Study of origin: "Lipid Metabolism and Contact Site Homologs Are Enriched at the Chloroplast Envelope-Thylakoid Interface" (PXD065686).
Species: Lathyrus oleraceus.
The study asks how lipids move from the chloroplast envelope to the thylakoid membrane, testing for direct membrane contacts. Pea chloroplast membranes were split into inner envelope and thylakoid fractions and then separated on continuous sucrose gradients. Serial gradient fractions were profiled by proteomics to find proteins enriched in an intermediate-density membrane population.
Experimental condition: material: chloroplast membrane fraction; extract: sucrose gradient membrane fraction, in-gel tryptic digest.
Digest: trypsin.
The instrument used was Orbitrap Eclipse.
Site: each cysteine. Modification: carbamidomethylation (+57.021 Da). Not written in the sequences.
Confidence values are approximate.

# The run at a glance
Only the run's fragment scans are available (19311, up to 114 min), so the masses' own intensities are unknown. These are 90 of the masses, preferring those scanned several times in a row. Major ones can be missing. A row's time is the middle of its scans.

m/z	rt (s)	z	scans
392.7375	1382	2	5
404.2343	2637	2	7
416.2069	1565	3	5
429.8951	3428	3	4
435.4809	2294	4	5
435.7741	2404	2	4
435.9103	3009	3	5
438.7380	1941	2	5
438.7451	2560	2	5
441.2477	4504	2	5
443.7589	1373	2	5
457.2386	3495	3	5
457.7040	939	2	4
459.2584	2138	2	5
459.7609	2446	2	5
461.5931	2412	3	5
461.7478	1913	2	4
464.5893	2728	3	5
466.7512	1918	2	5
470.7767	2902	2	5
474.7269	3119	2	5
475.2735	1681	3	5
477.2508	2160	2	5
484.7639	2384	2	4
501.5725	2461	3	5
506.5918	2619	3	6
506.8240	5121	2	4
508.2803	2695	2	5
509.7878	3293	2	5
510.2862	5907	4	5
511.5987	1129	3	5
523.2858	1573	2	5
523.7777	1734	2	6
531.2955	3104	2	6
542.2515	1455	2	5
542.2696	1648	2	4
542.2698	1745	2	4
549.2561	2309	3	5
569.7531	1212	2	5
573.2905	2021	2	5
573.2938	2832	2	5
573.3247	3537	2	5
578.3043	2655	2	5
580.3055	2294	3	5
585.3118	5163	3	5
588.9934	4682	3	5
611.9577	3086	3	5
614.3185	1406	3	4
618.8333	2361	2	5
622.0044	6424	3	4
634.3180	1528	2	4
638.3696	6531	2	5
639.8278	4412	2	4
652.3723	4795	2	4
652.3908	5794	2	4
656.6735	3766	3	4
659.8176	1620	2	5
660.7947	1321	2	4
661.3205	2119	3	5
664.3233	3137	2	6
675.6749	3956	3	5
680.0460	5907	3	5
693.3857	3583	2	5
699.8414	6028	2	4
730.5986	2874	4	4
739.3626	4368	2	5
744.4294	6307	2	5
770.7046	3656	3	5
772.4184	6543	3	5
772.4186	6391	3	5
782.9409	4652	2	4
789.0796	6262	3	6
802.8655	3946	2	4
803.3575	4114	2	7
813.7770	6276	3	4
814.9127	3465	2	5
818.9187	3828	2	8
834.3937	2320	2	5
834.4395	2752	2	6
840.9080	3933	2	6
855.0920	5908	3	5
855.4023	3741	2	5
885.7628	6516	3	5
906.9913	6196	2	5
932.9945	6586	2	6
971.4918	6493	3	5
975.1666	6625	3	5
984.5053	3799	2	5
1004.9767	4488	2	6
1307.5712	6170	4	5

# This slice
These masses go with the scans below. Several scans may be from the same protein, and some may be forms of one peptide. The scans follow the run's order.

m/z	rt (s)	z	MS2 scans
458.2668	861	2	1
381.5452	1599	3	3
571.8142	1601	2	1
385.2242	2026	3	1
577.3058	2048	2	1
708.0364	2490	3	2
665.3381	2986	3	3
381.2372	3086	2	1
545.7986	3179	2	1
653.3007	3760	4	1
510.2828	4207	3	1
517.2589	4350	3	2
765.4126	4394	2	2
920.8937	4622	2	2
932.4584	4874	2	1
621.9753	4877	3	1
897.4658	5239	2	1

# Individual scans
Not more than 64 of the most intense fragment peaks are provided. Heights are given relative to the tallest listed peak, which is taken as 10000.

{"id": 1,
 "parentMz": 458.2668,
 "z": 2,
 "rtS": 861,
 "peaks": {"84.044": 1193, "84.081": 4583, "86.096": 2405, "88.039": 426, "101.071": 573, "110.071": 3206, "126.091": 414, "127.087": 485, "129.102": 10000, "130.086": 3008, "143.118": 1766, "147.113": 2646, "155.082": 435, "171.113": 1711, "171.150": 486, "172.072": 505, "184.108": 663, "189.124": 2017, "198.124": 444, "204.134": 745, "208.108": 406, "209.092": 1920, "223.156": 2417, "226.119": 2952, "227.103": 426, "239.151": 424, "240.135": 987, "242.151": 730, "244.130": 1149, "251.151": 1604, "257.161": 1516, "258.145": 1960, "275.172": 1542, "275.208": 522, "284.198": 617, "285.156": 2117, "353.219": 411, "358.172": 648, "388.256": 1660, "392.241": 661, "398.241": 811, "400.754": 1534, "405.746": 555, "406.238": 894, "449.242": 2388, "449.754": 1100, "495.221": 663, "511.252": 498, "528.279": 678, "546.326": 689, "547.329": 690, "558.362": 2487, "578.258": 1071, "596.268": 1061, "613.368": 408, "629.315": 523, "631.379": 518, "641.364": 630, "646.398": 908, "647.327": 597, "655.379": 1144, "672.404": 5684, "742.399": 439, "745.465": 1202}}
Fragment assignments:
147.113  y1 +K
275.172  y2 +Q
388.256  y3 +L
558.362  y5 +GL
672.404  y6 +N
400.754  y7++ +K
244.130  b2 +DK
358.172  b3 +N
528.279  b5 +GL
641.364  b6 +L
129.102  y1-H2O
130.086  y1-NH3
257.161  y2-H2O
258.145  y2-NH3
655.379  y6-NH3
392.241  y7-NH3++
226.119  b2-H2O
227.103  b2-NH3
511.252  b5-NH3
88.039  a1
613.368  a6
449.754  prec-NH3++
284.198  internal GLL
285.156  internal NGL
398.241  internal NGLL
84.044  immonium Q-NH3
84.081  immonium K-NH3
86.096  immonium L/I
101.071  immonium Q
Shortlist:
#1 DKNGLLQK	high

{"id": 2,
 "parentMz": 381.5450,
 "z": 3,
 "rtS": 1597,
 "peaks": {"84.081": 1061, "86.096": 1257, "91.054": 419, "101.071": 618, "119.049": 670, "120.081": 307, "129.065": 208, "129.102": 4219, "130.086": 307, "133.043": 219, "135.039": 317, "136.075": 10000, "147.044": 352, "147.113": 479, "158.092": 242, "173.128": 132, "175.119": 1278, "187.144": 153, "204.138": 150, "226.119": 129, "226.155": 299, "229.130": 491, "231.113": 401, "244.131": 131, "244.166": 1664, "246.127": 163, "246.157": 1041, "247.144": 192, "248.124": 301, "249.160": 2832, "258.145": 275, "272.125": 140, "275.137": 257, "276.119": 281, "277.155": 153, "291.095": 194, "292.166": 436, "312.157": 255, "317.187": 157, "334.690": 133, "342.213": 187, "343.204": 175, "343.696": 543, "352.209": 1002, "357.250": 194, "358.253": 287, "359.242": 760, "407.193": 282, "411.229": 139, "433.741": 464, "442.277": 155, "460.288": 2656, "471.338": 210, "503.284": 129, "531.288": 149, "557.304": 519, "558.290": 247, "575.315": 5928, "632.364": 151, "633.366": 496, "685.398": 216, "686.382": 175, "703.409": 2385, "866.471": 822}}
Fragment assignments:
175.119  y1 +R
246.157  y2 +A
359.242  y3 +L
460.288  y4 +T
575.315  y5 +D
703.409  y6 +K
352.209  y6++
866.471  y7 +Y
433.741  y7++
277.155  b2 +YI
158.092  y1-NH3
229.130  y2-NH3
342.213  y3-NH3
442.277  y4-H2O
557.304  y5-H2O
558.290  y5-NH3
685.398  y6-H2O
686.382  y6-NH3
343.204  y6-H2O++
343.696  y6-NH3++
249.160  a2
244.131  internal KD
292.166  internal YK
407.193  internal YKD
84.081  immonium K-NH3
86.096  immonium L/I
136.075  immonium Y
Shortlist:
#1 YIYKDTLAR	high

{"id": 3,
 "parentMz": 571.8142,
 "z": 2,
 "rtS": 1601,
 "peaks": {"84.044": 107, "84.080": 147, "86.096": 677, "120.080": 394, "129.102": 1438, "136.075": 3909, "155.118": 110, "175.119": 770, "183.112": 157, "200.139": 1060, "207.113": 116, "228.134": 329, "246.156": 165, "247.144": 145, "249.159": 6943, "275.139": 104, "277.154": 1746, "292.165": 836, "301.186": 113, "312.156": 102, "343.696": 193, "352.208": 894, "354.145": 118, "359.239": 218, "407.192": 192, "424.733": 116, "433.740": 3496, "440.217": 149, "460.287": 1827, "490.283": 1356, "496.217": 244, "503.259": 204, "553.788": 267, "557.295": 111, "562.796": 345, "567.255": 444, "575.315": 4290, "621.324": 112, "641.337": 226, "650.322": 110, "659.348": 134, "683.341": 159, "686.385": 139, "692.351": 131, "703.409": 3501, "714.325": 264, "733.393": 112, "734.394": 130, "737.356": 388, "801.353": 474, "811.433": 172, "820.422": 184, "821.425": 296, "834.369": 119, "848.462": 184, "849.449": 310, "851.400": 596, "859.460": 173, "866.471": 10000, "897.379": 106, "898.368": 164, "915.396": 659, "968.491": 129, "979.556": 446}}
Same neutral mass as scan 2, at another charge and at about the same time. The peaks in common include that scan's y2, y3, y4, y5, y6, y6++, y7 and y7++.
Fragment assignments:
175.119  y1 +R
246.156  y2 +A
359.239  y3 +L
460.287  y4 +T
575.315  y5 +D
703.409  y6 +K
352.208  y6++
866.471  y7 +Y
433.740  y7++
979.556  y8 +I
490.283  y8++
277.154  b2 +YI
440.217  b3 +Y
683.341  b5 +KD
686.385  y6-NH3
343.696  y6-NH3++
848.462  y7-H2O
849.449  y7-NH3
424.733  y7-H2O++
249.159  a2
292.165  internal YK
407.192  internal YKD
84.080  immonium K-NH3
86.096  immonium L/I
136.075  immonium Y
Shortlist:
#1 YIYKDTLAR	high

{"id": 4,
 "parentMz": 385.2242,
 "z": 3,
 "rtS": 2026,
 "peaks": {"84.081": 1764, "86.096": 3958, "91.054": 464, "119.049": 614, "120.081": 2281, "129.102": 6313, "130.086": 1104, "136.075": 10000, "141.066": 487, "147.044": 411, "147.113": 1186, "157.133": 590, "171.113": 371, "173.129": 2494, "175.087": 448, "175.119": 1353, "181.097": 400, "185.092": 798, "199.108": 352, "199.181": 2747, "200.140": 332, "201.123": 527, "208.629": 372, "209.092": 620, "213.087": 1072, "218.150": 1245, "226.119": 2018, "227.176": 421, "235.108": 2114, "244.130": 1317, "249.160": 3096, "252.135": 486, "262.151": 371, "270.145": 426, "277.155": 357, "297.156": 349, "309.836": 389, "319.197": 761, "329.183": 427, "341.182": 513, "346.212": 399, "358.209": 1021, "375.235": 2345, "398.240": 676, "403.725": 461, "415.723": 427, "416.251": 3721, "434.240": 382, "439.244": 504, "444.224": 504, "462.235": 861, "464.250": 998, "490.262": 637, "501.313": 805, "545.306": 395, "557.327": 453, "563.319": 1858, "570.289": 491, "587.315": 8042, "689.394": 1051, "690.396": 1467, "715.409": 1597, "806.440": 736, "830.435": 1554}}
Fragment assignments:
175.119  y1 +R
262.151  y2 +S
375.235  y3 +L
490.262  y4 +D
587.315  y5 +P
715.409  y6 +K
358.209  y6++
830.435  y7 +D
415.723  y7++
464.250  y8++ +P
309.836  y8+++
227.176  b2 +IL
570.289  y5-NH3
199.181  a2
341.182  internal PDK
84.081  immonium K-NH3
86.096  immonium L/I
Shortlist:
#1 ILPDKPDLSR	high
Probable second peptide in the scan: YLADKFPTAK (3+), giving y1 147.113, y2 218.150, b2 277.155, y3 319.197, y4 416.251, y5 563.319, y7 806.440

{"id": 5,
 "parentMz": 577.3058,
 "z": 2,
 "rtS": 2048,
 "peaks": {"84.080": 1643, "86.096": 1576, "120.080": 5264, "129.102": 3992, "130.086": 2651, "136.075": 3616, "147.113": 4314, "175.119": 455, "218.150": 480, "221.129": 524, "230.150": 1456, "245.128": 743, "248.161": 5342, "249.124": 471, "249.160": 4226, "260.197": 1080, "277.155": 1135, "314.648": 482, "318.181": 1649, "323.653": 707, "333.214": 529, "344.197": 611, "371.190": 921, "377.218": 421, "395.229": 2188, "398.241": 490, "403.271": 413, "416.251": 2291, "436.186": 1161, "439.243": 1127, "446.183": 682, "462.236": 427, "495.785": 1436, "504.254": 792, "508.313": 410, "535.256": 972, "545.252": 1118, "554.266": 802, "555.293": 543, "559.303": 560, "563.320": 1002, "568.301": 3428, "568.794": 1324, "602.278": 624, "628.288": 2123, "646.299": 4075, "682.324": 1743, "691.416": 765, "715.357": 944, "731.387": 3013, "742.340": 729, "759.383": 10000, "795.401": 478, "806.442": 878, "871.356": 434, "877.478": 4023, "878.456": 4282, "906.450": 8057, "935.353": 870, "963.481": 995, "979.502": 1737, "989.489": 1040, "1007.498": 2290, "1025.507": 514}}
Fragment assignments:
147.113  y1 +K
248.161  y2 +T
395.229  y3 +F
508.313  y4 +L
446.183  b3 +RCE
545.252  b4 +V
646.299  b5 +T
323.653  b5++
759.383  b6 +L
906.450  b7 +F
1007.498  b8 +T
504.254  b8++
129.102  y1-H2O
130.086  y1-NH3
230.150  y2-H2O
377.218  y3-H2O
628.288  b5-H2O
314.648  b5-H2O++
371.190  b6-H2O++
989.489  b8-H2O
731.387  a6
878.456  a7
979.502  a8
568.301  prec-H2O++
568.794  prec-NH3++
221.129  internal FT-CO
249.124  internal FT
84.080  immonium K-NH3
86.096  immonium L/I
120.080  immonium F
Shortlist:
#1 RCEVTLFTK	high
Probable second peptide in the scan: GREM(+15.99)NSDEIFVCEK (3+), giving y3 436.186, y4 535.256, y5 682.324, b8 935.353

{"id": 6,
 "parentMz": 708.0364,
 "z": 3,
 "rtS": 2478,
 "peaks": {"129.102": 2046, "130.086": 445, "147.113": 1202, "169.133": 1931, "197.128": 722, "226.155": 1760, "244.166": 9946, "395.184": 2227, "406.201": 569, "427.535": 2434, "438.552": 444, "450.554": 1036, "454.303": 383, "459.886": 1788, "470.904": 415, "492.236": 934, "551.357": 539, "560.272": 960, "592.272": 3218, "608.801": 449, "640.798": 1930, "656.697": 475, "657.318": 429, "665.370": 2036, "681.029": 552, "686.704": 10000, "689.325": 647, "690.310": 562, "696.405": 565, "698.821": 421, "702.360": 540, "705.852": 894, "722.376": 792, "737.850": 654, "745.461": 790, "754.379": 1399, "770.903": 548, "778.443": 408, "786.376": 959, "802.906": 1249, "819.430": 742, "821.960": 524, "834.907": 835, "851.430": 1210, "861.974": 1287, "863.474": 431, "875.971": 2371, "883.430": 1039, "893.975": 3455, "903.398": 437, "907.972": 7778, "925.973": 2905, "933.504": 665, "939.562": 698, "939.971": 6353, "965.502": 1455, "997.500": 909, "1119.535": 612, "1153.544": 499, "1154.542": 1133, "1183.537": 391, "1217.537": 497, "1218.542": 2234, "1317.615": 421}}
Fragment assignments:
147.113  y1 +K
244.166  y2 +P
454.303  y4 +PL
551.357  y5 +P
745.461  y7 +PP
939.562  y9 +PP
778.443  y14++
821.960  y15++ +S
997.500  y18++ +GM(+15.99)M(+15.99)
1183.537  b10
592.272  b10++
640.798  b11++ +P
689.325  b12++ +P
737.850  b13++ +P
786.376  b14++ +P
834.907  b15++ +P
883.430  b16++ +P
939.971  b17++ +L
129.102  y1-H2O
130.086  y1-NH3
226.155  y2-H2O
965.502  y18-CH4SO++
1119.535  b10-CH4SO
686.704  prec-CH4SO+++
702.360  prec-NH3+++
Shortlist:
#1 KGM(+15.99)M(+15.99)SGQFQRPPPPPPLPK	high

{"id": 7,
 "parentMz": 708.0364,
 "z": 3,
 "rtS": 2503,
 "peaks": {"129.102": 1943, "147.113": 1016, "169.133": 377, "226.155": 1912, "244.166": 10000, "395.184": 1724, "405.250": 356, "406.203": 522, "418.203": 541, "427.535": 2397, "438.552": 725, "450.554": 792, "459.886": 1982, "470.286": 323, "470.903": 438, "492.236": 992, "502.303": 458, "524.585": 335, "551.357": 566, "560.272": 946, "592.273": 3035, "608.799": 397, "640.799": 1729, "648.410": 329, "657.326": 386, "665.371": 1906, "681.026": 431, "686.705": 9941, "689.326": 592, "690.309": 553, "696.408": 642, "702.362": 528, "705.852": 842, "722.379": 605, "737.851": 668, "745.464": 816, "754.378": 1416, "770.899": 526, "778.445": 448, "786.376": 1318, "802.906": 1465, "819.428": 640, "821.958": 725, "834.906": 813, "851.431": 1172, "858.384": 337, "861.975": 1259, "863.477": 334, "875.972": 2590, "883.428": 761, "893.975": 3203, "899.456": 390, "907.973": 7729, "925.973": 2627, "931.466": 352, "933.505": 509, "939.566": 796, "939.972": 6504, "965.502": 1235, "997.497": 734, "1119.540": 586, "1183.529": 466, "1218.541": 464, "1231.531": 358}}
The same precursor as scan 6 and at about the same time. The peaks in common include scan 6's y1, y2, y5, y7, y9, y14++, y15++ and y18++.
Fragment assignments:
147.113  y1 +K
244.166  y2 +P
551.357  y5 +PPL
648.410  y6 +P
745.464  y7 +P
939.566  y9 +PP
470.286  y9++
778.445  y14++
821.958  y15++ +S
997.497  y18++ +GM(+15.99)M(+15.99)
1183.529  b10
592.273  b10++
640.799  b11++ +P
689.326  b12++ +P
737.851  b13++ +P
786.376  b14++ +P
834.906  b15++ +P
883.428  b16++ +P
939.972  b17++ +L
129.102  y1-H2O
226.155  y2-H2O
965.502  y18-CH4SO++
1119.540  b10-CH4SO
931.466  b17-NH3++
686.705  prec-CH4SO+++
702.362  prec-NH3+++
405.250  internal PPPL
502.303  internal PPPPL
Shortlist:
#1 KGM(+15.99)M(+15.99)SGQFQRPPPPPPLPK	high

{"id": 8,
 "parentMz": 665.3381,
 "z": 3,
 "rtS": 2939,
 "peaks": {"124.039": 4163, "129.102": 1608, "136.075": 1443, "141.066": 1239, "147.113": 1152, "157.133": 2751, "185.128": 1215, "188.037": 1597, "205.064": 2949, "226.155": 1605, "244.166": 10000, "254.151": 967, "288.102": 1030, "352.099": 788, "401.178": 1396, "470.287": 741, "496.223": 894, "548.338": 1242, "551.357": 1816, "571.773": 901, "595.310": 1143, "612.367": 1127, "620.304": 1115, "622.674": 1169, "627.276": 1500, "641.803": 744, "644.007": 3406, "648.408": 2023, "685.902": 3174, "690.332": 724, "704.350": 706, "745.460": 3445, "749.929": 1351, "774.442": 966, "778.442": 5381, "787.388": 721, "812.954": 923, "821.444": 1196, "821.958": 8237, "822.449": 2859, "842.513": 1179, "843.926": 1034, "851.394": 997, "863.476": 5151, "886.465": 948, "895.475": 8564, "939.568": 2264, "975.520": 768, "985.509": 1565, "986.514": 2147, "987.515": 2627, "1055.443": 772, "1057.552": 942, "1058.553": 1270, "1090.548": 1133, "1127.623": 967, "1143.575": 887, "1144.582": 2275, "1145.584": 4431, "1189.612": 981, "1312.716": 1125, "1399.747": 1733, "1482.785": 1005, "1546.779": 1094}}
Compared with scan 6, the neutral mass is about 128.09 Da lighter. Recurring here: that scan's y1, y2, y5, y7, y9, y14++ and y15++. Moved by the same mass: scan 6's b10 to 1055.443 (b9 here).
Fragment assignments:
147.113  y1 +K
244.166  y2 +P
551.357  y5 +PPL
648.408  y6 +P
745.460  y7 +P
842.513  y8 +P
939.568  y9 +P
470.287  y9++
548.338  y10++ +R
612.367  y11++ +Q
685.902  y12++ +F
749.929  y13++ +Q
778.442  y14++ +G
821.958  y15++ +S
895.475  y16++ +M(+15.99)
205.064  b2 +GM(+15.99)
352.099  b3 +M(+15.99)
1055.443  b9
129.102  y1-H2O
226.155  y2-H2O
812.954  y15-H2O++
863.476  y16-CH4SO++
886.465  y16-H2O++
141.066  b2-CH4SO
288.102  b3-CH4SO
644.007  prec-CH4SO+++
Shortlist:
#1 GM(+15.99)M(+15.99)SGQFQRPPPPPPLPK	high

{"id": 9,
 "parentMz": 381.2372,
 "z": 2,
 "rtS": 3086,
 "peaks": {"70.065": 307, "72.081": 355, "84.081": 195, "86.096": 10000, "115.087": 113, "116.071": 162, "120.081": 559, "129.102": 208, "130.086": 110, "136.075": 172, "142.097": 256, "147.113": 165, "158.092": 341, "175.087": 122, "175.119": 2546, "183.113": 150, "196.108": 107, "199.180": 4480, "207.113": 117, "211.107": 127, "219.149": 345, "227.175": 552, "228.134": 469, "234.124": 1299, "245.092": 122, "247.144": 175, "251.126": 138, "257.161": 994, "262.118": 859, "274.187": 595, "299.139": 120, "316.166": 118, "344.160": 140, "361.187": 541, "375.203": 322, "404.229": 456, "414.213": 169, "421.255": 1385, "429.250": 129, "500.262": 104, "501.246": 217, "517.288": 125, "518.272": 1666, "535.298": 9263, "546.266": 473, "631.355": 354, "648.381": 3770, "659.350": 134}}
Fragment assignments:
175.119  y1 +R
274.187  y2 +V
228.134  b3 +GLG
375.203  b4 +F
158.092  y1-NH3
257.161  y2-NH3
72.081  immonium V
86.096  immonium L/I
120.081  immonium F
Shortlist:
#1 GLGFLVR	very low
#2 LGGFLVR	very low
The order of two neighbouring residues is in doubt.

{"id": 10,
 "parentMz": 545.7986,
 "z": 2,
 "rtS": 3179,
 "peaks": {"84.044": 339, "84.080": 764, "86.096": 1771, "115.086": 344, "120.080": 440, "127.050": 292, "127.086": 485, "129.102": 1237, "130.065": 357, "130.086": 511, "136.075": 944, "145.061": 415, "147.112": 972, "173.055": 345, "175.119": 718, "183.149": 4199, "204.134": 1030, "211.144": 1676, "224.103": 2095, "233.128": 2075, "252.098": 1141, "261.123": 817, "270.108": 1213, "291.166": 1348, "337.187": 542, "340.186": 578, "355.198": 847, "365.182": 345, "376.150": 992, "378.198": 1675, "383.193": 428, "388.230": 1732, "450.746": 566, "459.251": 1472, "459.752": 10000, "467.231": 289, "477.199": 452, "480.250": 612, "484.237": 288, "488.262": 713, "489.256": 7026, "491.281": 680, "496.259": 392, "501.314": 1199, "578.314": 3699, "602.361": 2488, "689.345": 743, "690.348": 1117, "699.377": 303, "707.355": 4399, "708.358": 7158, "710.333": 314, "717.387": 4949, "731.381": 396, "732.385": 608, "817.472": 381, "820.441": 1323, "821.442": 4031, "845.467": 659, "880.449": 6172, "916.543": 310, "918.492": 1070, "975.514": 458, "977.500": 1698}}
Fragment assignments:
175.119  y1 +R
388.230  y4 +GGV
501.314  y5 +I
602.361  y6 +T
717.387  y7 +D
880.449  y8 +Y
977.500  y9 +P
489.256  y9++
211.144  b2 +LP
699.377  y7-H2O
480.250  y9-H2O++
183.149  a2
376.150  internal PYD
477.199  internal PYDT
86.096  immonium L/I
136.075  immonium Y
Shortlist:
#1 LPYDTIGGVR	high

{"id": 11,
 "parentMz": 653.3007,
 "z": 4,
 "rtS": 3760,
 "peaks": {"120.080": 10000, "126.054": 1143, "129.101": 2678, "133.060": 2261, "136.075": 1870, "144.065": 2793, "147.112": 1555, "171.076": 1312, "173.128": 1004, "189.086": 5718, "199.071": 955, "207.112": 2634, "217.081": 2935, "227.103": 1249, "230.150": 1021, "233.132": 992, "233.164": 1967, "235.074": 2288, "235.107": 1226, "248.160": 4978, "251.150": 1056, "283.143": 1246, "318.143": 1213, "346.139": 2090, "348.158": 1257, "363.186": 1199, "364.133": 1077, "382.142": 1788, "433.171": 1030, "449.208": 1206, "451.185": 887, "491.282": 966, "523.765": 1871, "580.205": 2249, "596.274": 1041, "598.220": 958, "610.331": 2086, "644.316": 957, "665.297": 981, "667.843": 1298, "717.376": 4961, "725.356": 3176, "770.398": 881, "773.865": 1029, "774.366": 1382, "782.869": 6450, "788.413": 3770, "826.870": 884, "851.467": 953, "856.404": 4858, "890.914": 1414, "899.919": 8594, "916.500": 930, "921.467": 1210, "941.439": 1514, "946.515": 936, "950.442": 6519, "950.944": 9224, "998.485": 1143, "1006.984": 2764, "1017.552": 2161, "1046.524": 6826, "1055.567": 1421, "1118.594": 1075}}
Fragment assignments:
147.112  y1 +K
248.160  y2 +T
363.186  y3 +D
491.282  y4 +K
717.376  y6 +PE
788.413  y7 +A
916.500  y8 +K
1017.552  y9 +T
1118.594  y10 +T
610.331  y11++ +T
667.843  y12++ +D
725.356  y13++ +D
782.869  y14++ +D
856.404  y15++ +F
899.919  y16++ +S
950.442  y17++ +T
1006.984  y18++ +I
217.081  b2 +DT
451.185  b4 +FS
598.220  b5 +M(+15.99)
129.101  y1-H2O
230.150  y2-H2O
770.398  y7-H2O
773.865  y14-H2O++
890.914  y16-H2O++
941.439  y17-H2O++
199.071  b2-H2O
346.139  b3-H2O
433.171  b4-H2O
580.205  b5-H2O
189.086  a2
207.112  internal FS-CO
227.103  internal PE
235.074  internal SM(+15.99)
235.107  internal FS
348.158  internal SM(+15.99)I
364.133  internal FSM(+15.99)-H2O
382.142  internal FSM(+15.99)
449.208  internal SM(+15.99)IT
120.080  immonium F
774.366  y14-H2O++ isotope
950.944  y17++ isotope
Shortlist:
#1 DTFSM(+15.99)ITSFDDDTTTKAPEKDTK	high

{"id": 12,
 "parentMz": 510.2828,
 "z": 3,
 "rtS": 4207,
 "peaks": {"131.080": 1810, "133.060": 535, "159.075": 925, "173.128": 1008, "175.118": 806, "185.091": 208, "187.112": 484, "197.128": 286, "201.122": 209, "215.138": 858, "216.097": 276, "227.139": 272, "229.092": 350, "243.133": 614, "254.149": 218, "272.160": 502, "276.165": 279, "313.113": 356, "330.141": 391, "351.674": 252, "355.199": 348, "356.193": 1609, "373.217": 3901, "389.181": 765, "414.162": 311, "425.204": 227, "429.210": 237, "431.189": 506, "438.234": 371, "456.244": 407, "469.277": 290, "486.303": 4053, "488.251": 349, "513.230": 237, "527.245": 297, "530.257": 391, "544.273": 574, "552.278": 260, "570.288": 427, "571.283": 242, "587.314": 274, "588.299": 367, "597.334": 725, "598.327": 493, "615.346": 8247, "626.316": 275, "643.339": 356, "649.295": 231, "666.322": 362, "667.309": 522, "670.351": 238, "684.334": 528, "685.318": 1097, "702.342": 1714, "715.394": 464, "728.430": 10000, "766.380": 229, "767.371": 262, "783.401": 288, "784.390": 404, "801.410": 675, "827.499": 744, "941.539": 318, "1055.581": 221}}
Fragment assignments:
175.118  y1 +R
276.165  y2 +T
373.217  y3 +P
187.112  y3++
486.303  y4 +L
615.346  y5 +E
728.430  y6 +I
827.499  y7 +V
941.539  y8 +N
1055.581  y9 +N
159.075  b2 +SA
272.160  b3 +L
588.299  b6 +TTN
702.342  b7 +N
801.410  b8 +V
356.193  y3-NH3
469.277  y4-NH3
597.334  y5-H2O
598.327  y5-NH3
254.149  b3-H2O
355.199  b4-H2O
456.244  b5-H2O
570.288  b6-H2O
684.334  b7-H2O
685.318  b7-NH3
783.401  b8-H2O
784.390  b8-NH3
131.080  a2
197.128  internal LT-H2O
215.138  internal LT
216.097  internal TN
229.092  internal NN
243.133  internal IE
330.141  internal TNN
429.210  internal TNNV
431.189  internal TTNN
Shortlist:
#1 SALTTNNVIELPTR	high

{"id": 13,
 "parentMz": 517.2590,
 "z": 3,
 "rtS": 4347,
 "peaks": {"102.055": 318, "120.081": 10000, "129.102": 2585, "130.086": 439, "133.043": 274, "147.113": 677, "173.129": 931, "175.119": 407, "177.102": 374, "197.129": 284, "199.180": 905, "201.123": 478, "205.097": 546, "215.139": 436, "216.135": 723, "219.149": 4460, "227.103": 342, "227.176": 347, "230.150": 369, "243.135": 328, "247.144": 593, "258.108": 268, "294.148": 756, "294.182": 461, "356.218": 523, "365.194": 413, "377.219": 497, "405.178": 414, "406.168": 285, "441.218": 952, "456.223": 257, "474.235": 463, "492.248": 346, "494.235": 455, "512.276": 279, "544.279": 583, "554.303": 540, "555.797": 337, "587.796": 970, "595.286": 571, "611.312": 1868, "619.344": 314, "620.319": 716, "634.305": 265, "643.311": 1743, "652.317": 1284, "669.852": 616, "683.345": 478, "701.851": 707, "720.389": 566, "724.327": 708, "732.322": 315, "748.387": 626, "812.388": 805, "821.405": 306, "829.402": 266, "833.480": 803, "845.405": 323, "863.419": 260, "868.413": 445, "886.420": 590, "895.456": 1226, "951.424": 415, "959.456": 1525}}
Fragment assignments:
147.113  y1 +K
294.148  y2 +M(+15.99)
441.218  y3 +F
554.303  y4 +I
683.345  y5 +E
812.388  y6 +E
959.456  y7 +F
544.279  y8++ +K
587.796  y9++ +S
652.317  y10++ +E
701.851  y11++ +V
247.144  b2 +FV
129.102  y1-H2O
130.086  y1-NH3
230.150  y2-CH4SO
377.219  y3-CH4SO
619.344  y5-CH4SO
748.387  y6-CH4SO
895.456  y7-CH4SO
512.276  y8-CH4SO++
555.797  y9-CH4SO++
620.319  y10-CH4SO++
643.311  y10-H2O++
669.852  y11-CH4SO++
219.149  a2
215.139  internal EI-CO
216.135  internal SK
243.135  internal EI
492.248  internal ESKF
102.055  immonium E
120.081  immonium F
Shortlist:
#1 FVESKFEEIFM(+15.99)K	high

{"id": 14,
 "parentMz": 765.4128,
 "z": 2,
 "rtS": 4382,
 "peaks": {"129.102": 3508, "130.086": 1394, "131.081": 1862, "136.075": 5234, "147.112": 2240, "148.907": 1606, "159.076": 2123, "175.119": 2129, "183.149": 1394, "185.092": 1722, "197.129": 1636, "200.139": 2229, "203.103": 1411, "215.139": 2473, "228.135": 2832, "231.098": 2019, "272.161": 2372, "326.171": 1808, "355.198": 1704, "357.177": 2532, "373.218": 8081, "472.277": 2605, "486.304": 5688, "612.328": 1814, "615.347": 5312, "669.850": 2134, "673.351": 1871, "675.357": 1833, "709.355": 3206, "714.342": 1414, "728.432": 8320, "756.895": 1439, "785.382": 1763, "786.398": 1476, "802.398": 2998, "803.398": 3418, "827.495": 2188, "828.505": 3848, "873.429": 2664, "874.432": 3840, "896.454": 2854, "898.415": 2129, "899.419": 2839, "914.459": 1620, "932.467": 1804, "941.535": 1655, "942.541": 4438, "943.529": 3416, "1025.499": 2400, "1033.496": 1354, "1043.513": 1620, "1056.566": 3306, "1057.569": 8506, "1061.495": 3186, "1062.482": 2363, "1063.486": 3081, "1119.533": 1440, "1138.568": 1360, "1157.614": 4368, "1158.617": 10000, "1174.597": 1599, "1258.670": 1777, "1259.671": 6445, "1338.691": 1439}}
Against scan 12, the neutral mass is about 0.98 Da heavier. The peaks in common include that scan's b3, y1, y3, y4, y5, y6, y7 and y8. Moved by the same mass: scan 12's b8 to 802.398, y9 to 1056.566.
Fragment assignments:
175.119  y1 +R
373.218  y3 +PT
486.304  y4 +L
615.347  y5 +E
728.432  y6 +I
827.495  y7 +V
941.535  y8 +N
1056.566  y9 +N(+0.98)
1258.670  y11 +TT
159.076  b2 +SA
272.161  b3 +L
802.398  b8
1157.614  b11 +IEL
355.198  b4-H2O
785.382  b8-NH3
1338.691  b13-NH3
131.081  a2
756.895  prec-NH3++
Shortlist:
#1 SALTTN(+0.98)NVIELPTR	medium
#2 SALTTNN(+0.98)VIELPTR	very low
Too few site-determining ions to place the modification firmly.

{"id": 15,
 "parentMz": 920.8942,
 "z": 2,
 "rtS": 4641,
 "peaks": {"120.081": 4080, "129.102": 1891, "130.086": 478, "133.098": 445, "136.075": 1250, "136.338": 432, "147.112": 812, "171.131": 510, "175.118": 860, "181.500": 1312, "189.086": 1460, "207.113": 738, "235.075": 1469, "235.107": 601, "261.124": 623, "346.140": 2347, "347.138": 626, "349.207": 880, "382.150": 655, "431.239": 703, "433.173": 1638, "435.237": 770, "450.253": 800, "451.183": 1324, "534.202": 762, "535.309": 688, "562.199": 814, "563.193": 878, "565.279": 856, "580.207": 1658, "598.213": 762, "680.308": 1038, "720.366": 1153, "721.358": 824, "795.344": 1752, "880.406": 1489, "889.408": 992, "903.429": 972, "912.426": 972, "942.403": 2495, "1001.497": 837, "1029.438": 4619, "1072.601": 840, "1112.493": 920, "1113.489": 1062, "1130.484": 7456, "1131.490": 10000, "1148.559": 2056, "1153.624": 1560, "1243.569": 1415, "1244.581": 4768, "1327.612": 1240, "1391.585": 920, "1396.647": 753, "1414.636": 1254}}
Compared with scan 11, this peptide measures about 769.40 Da lighter. Shared peaks include that scan's b4, b5 and y1.
Fragment assignments:
147.112  y1 +K
349.207  y3 +TT
450.253  y4 +T
565.279  y5 +D
680.308  y6 +D
795.344  y7 +D
942.403  y8 +F
1029.438  y9 +S
1130.484  y10 +T
1243.569  y11 +I
451.183  b4
598.213  b5 +M(+15.99)
129.102  y1-H2O
130.086  y1-NH3
346.140  b3-H2O
433.173  b4-H2O
580.207  b5-H2O
189.086  a2
207.113  internal FS-CO
235.075  internal SM(+15.99)
235.107  internal FS
261.124  internal M(+15.99)I
120.081  immonium F
1131.490  y10 isotope
Shortlist:
#1 DTFSM(+15.99)ITSFDDDTTTK	high

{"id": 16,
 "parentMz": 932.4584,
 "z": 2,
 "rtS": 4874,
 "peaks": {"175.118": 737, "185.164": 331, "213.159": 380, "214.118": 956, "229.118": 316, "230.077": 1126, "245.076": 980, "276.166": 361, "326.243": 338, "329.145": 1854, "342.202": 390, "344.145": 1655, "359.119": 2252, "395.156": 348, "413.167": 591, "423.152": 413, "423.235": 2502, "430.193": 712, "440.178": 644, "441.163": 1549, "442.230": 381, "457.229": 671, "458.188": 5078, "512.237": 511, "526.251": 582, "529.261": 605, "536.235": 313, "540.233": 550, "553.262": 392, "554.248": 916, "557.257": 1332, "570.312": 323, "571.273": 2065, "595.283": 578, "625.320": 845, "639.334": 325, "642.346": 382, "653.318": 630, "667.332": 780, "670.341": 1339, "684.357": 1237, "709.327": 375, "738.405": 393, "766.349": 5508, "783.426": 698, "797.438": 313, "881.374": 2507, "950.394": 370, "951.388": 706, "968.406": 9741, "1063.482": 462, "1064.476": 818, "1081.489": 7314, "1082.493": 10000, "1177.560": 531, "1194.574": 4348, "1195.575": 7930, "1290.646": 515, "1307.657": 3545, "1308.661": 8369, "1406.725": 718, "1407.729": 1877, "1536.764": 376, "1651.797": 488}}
Fragment assignments:
175.118  y1 +R
276.166  y2 +T
423.235  y3 +F
595.283  y5 +GD
709.327  y6 +N
766.349  y7 +G
881.374  y8 +D
968.406  y9 +S
1081.489  y10 +L
1194.574  y11 +L
1307.657  y12 +L
1406.725  y13 +V
214.118  b2 +VN
329.145  b3 +D
458.188  b4 +E
557.257  b5 +V
670.341  b6 +L
783.426  b7 +L
950.394  y9-H2O
951.388  y9-NH3
1063.482  y10-H2O
440.178  b4-H2O
441.163  b4-NH3
540.233  b5-NH3
653.318  b6-NH3
430.193  a4
529.261  a5
642.346  a6
185.164  internal VL-CO
213.159  internal VL
229.118  internal EV
230.077  internal ND
245.076  internal DE
326.243  internal VLL
342.202  internal EVL
344.145  internal DEV
359.119  internal NDE
457.229  internal DEVL
Shortlist:
#1 VNDEVLLLSDGNGDFTR	high

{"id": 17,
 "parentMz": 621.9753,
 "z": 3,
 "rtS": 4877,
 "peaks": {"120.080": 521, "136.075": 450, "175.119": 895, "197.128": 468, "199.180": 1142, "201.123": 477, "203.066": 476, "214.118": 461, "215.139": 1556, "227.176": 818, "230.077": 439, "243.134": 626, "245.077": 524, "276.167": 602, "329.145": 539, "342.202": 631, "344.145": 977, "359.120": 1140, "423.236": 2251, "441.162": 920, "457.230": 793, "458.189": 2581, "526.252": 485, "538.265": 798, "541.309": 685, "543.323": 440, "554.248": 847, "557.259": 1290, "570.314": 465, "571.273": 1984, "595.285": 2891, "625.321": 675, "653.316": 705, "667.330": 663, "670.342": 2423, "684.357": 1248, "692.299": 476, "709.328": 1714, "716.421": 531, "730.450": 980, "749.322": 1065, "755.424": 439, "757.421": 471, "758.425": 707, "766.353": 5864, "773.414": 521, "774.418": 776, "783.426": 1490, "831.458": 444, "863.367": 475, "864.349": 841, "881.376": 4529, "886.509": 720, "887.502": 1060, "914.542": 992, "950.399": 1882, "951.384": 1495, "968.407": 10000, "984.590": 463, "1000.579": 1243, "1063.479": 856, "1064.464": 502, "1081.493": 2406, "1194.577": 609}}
Same neutral mass as scan 16, in a different charge state and at about the same time. Shared peaks include that scan's y3, y5, y6, y7, y8, y9, y10 and y11.
Fragment assignments:
175.119  y1 +R
276.167  y2 +T
423.236  y3 +F
538.265  y4 +D
595.285  y5 +G
709.328  y6 +N
766.353  y7 +G
881.376  y8 +D
968.407  y9 +S
1081.493  y10 +L
1194.577  y11 +L
214.118  b2 +VN
329.145  b3 +D
458.189  b4 +E
557.259  b5 +V
670.342  b6 +L
783.426  b7 +L
692.299  y6-NH3
749.322  y7-NH3
863.367  y8-H2O
864.349  y8-NH3
950.399  y9-H2O
951.384  y9-NH3
1063.479  y10-H2O
1064.464  y10-NH3
441.162  b4-NH3
653.316  b6-NH3
199.180  internal LL-CO
201.123  internal LS
203.066  internal SD
227.176  internal LL
230.077  internal ND
245.077  internal DE
342.202  internal EVL
344.145  internal DEV
359.120  internal NDE
457.230  internal DEVL
120.080  immonium F
Shortlist:
#1 VNDEVLLLSDGNGDFTR	high

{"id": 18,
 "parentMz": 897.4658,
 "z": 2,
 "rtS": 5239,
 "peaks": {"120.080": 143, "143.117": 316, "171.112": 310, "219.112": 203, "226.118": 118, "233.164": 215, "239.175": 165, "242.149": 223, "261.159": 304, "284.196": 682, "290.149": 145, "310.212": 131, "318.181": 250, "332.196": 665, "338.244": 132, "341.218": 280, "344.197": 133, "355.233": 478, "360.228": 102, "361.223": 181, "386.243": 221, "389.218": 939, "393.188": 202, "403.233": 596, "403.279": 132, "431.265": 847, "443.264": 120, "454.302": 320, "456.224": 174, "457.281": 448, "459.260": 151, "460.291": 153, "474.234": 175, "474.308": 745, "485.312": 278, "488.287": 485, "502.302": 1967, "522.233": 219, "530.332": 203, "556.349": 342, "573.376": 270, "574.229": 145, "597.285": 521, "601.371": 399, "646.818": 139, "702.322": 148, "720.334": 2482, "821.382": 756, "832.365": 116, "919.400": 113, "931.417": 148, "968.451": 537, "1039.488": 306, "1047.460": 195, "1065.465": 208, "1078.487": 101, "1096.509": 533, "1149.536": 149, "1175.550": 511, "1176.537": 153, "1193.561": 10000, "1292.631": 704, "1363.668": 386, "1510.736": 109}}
Fragment assignments:
522.233  y4
720.334  y6 +PT
821.382  y7 +T
968.451  y8 +F
1039.488  y9 +A
1096.509  y10 +G
1193.561  y11 +P
597.285  y11++
1292.631  y12 +V
646.818  y12++
1363.668  y13 +A
1510.736  y14 +F
171.112  b2 +AV
284.196  b3 +L
431.265  b4 +F
502.302  b5 +A
601.371  b6 +V
344.197  y3-H2O
702.322  y6-H2O
1175.550  y11-H2O
1176.537  y11-NH3
143.117  a2
474.308  a5
573.376  a6
219.112  internal FA
226.118  internal PGA
233.164  internal LF-CO
261.159  internal LF
318.181  internal FAV
332.196  internal LFA
360.228  internal VLF
474.234  internal PGAFT
574.229  internal PTCSQ
120.080  immonium F
Shortlist:
#1 AVLFAVPGAFTPTCSQK	high

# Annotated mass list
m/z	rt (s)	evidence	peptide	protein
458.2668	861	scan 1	DKNGLLQK	Peroxygenase 4 (A0A9D4W514)
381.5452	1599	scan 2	YIYKDTLAR	Protein hhl1 (A0A9D4WT78)
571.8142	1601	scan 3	YIYKDTLAR	Protein hhl1 (A0A9D4WT78)
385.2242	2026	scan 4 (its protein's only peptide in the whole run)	ILPDKPDLSR	Coenzyme Q-binding protein COQ10 START domain-containing protein (A0A9D4WA04) (rests on one peptide)
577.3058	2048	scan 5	RCEVTLFTK	Ribosome-binding factor psrp1 (A0A9D4WRL9)
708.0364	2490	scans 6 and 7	KGM(+15.99)M(+15.99)SGQFQRPPPPPPLPK	Protein hhl1 (A0A9D4WT78)
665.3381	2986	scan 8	GM(+15.99)M(+15.99)SGQFQRPPPPPPLPK	Protein hhl1 (A0A9D4WT78)
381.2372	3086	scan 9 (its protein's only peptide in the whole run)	GLGFLVR (only a guess)	DUF3730 domain-containing protein (A0A9D5BES9), if the peptide is right (rests on one peptide)
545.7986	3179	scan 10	LPYDTIGGVR	NADH dehydrogenase [ubiquinone] iron-sulfur protein 1, mitochondrial (A0A9D4WSZ6)
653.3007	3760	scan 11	DTFSM(+15.99)ITSFDDDTTTKAPEKDTK	Protein hhl1 (A0A9D4WT78)
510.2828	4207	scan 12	SALTTNNVIELPTR	Protein hhl1 (A0A9D4WT78)
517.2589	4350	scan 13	FVESKFEEIFM(+15.99)K	Peroxygenase 4 (A0A9D4W514)
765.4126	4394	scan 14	SALTTN(+0.98)NVIELPTR (site uncertain)	Protein hhl1 (A0A9D4WT78)
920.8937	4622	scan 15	DTFSM(+15.99)ITSFDDDTTTK	Protein hhl1 (A0A9D4WT78)
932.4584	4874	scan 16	VNDEVLLLSDGNGDFTR	Glutaredoxin-dependent peroxiredoxin (A0A9D5AXF8)
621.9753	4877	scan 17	VNDEVLLLSDGNGDFTR	Glutaredoxin-dependent peroxiredoxin (A0A9D5AXF8)
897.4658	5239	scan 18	AVLFAVPGAFTPTCSQK	Glutaredoxin-dependent peroxiredoxin (A0A9D5AXF8)

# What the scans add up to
- Scans 1 and 13: 2 peptides of Peroxygenase 4 (KIW84_061259, A0A9D4W514). These scans cover residues 134-145 and 191-198 of its 224 residues.
- Scans 2, 3, 6, 7, 8, 11, 12, 14 and 15: 6 peptides of Protein hhl1 (KIW84_052824, A0A9D4WT78). These scans cover residues 56-74, 121-129, 173-186 and 205-227 of its 237 residues.
- Scans 16, 17 and 18: 2 peptides of Glutaredoxin-dependent peroxiredoxin (KIW84_031438, A0A9D5AXF8). These scans cover residues 91-107 and 147-163 of its 217 residues.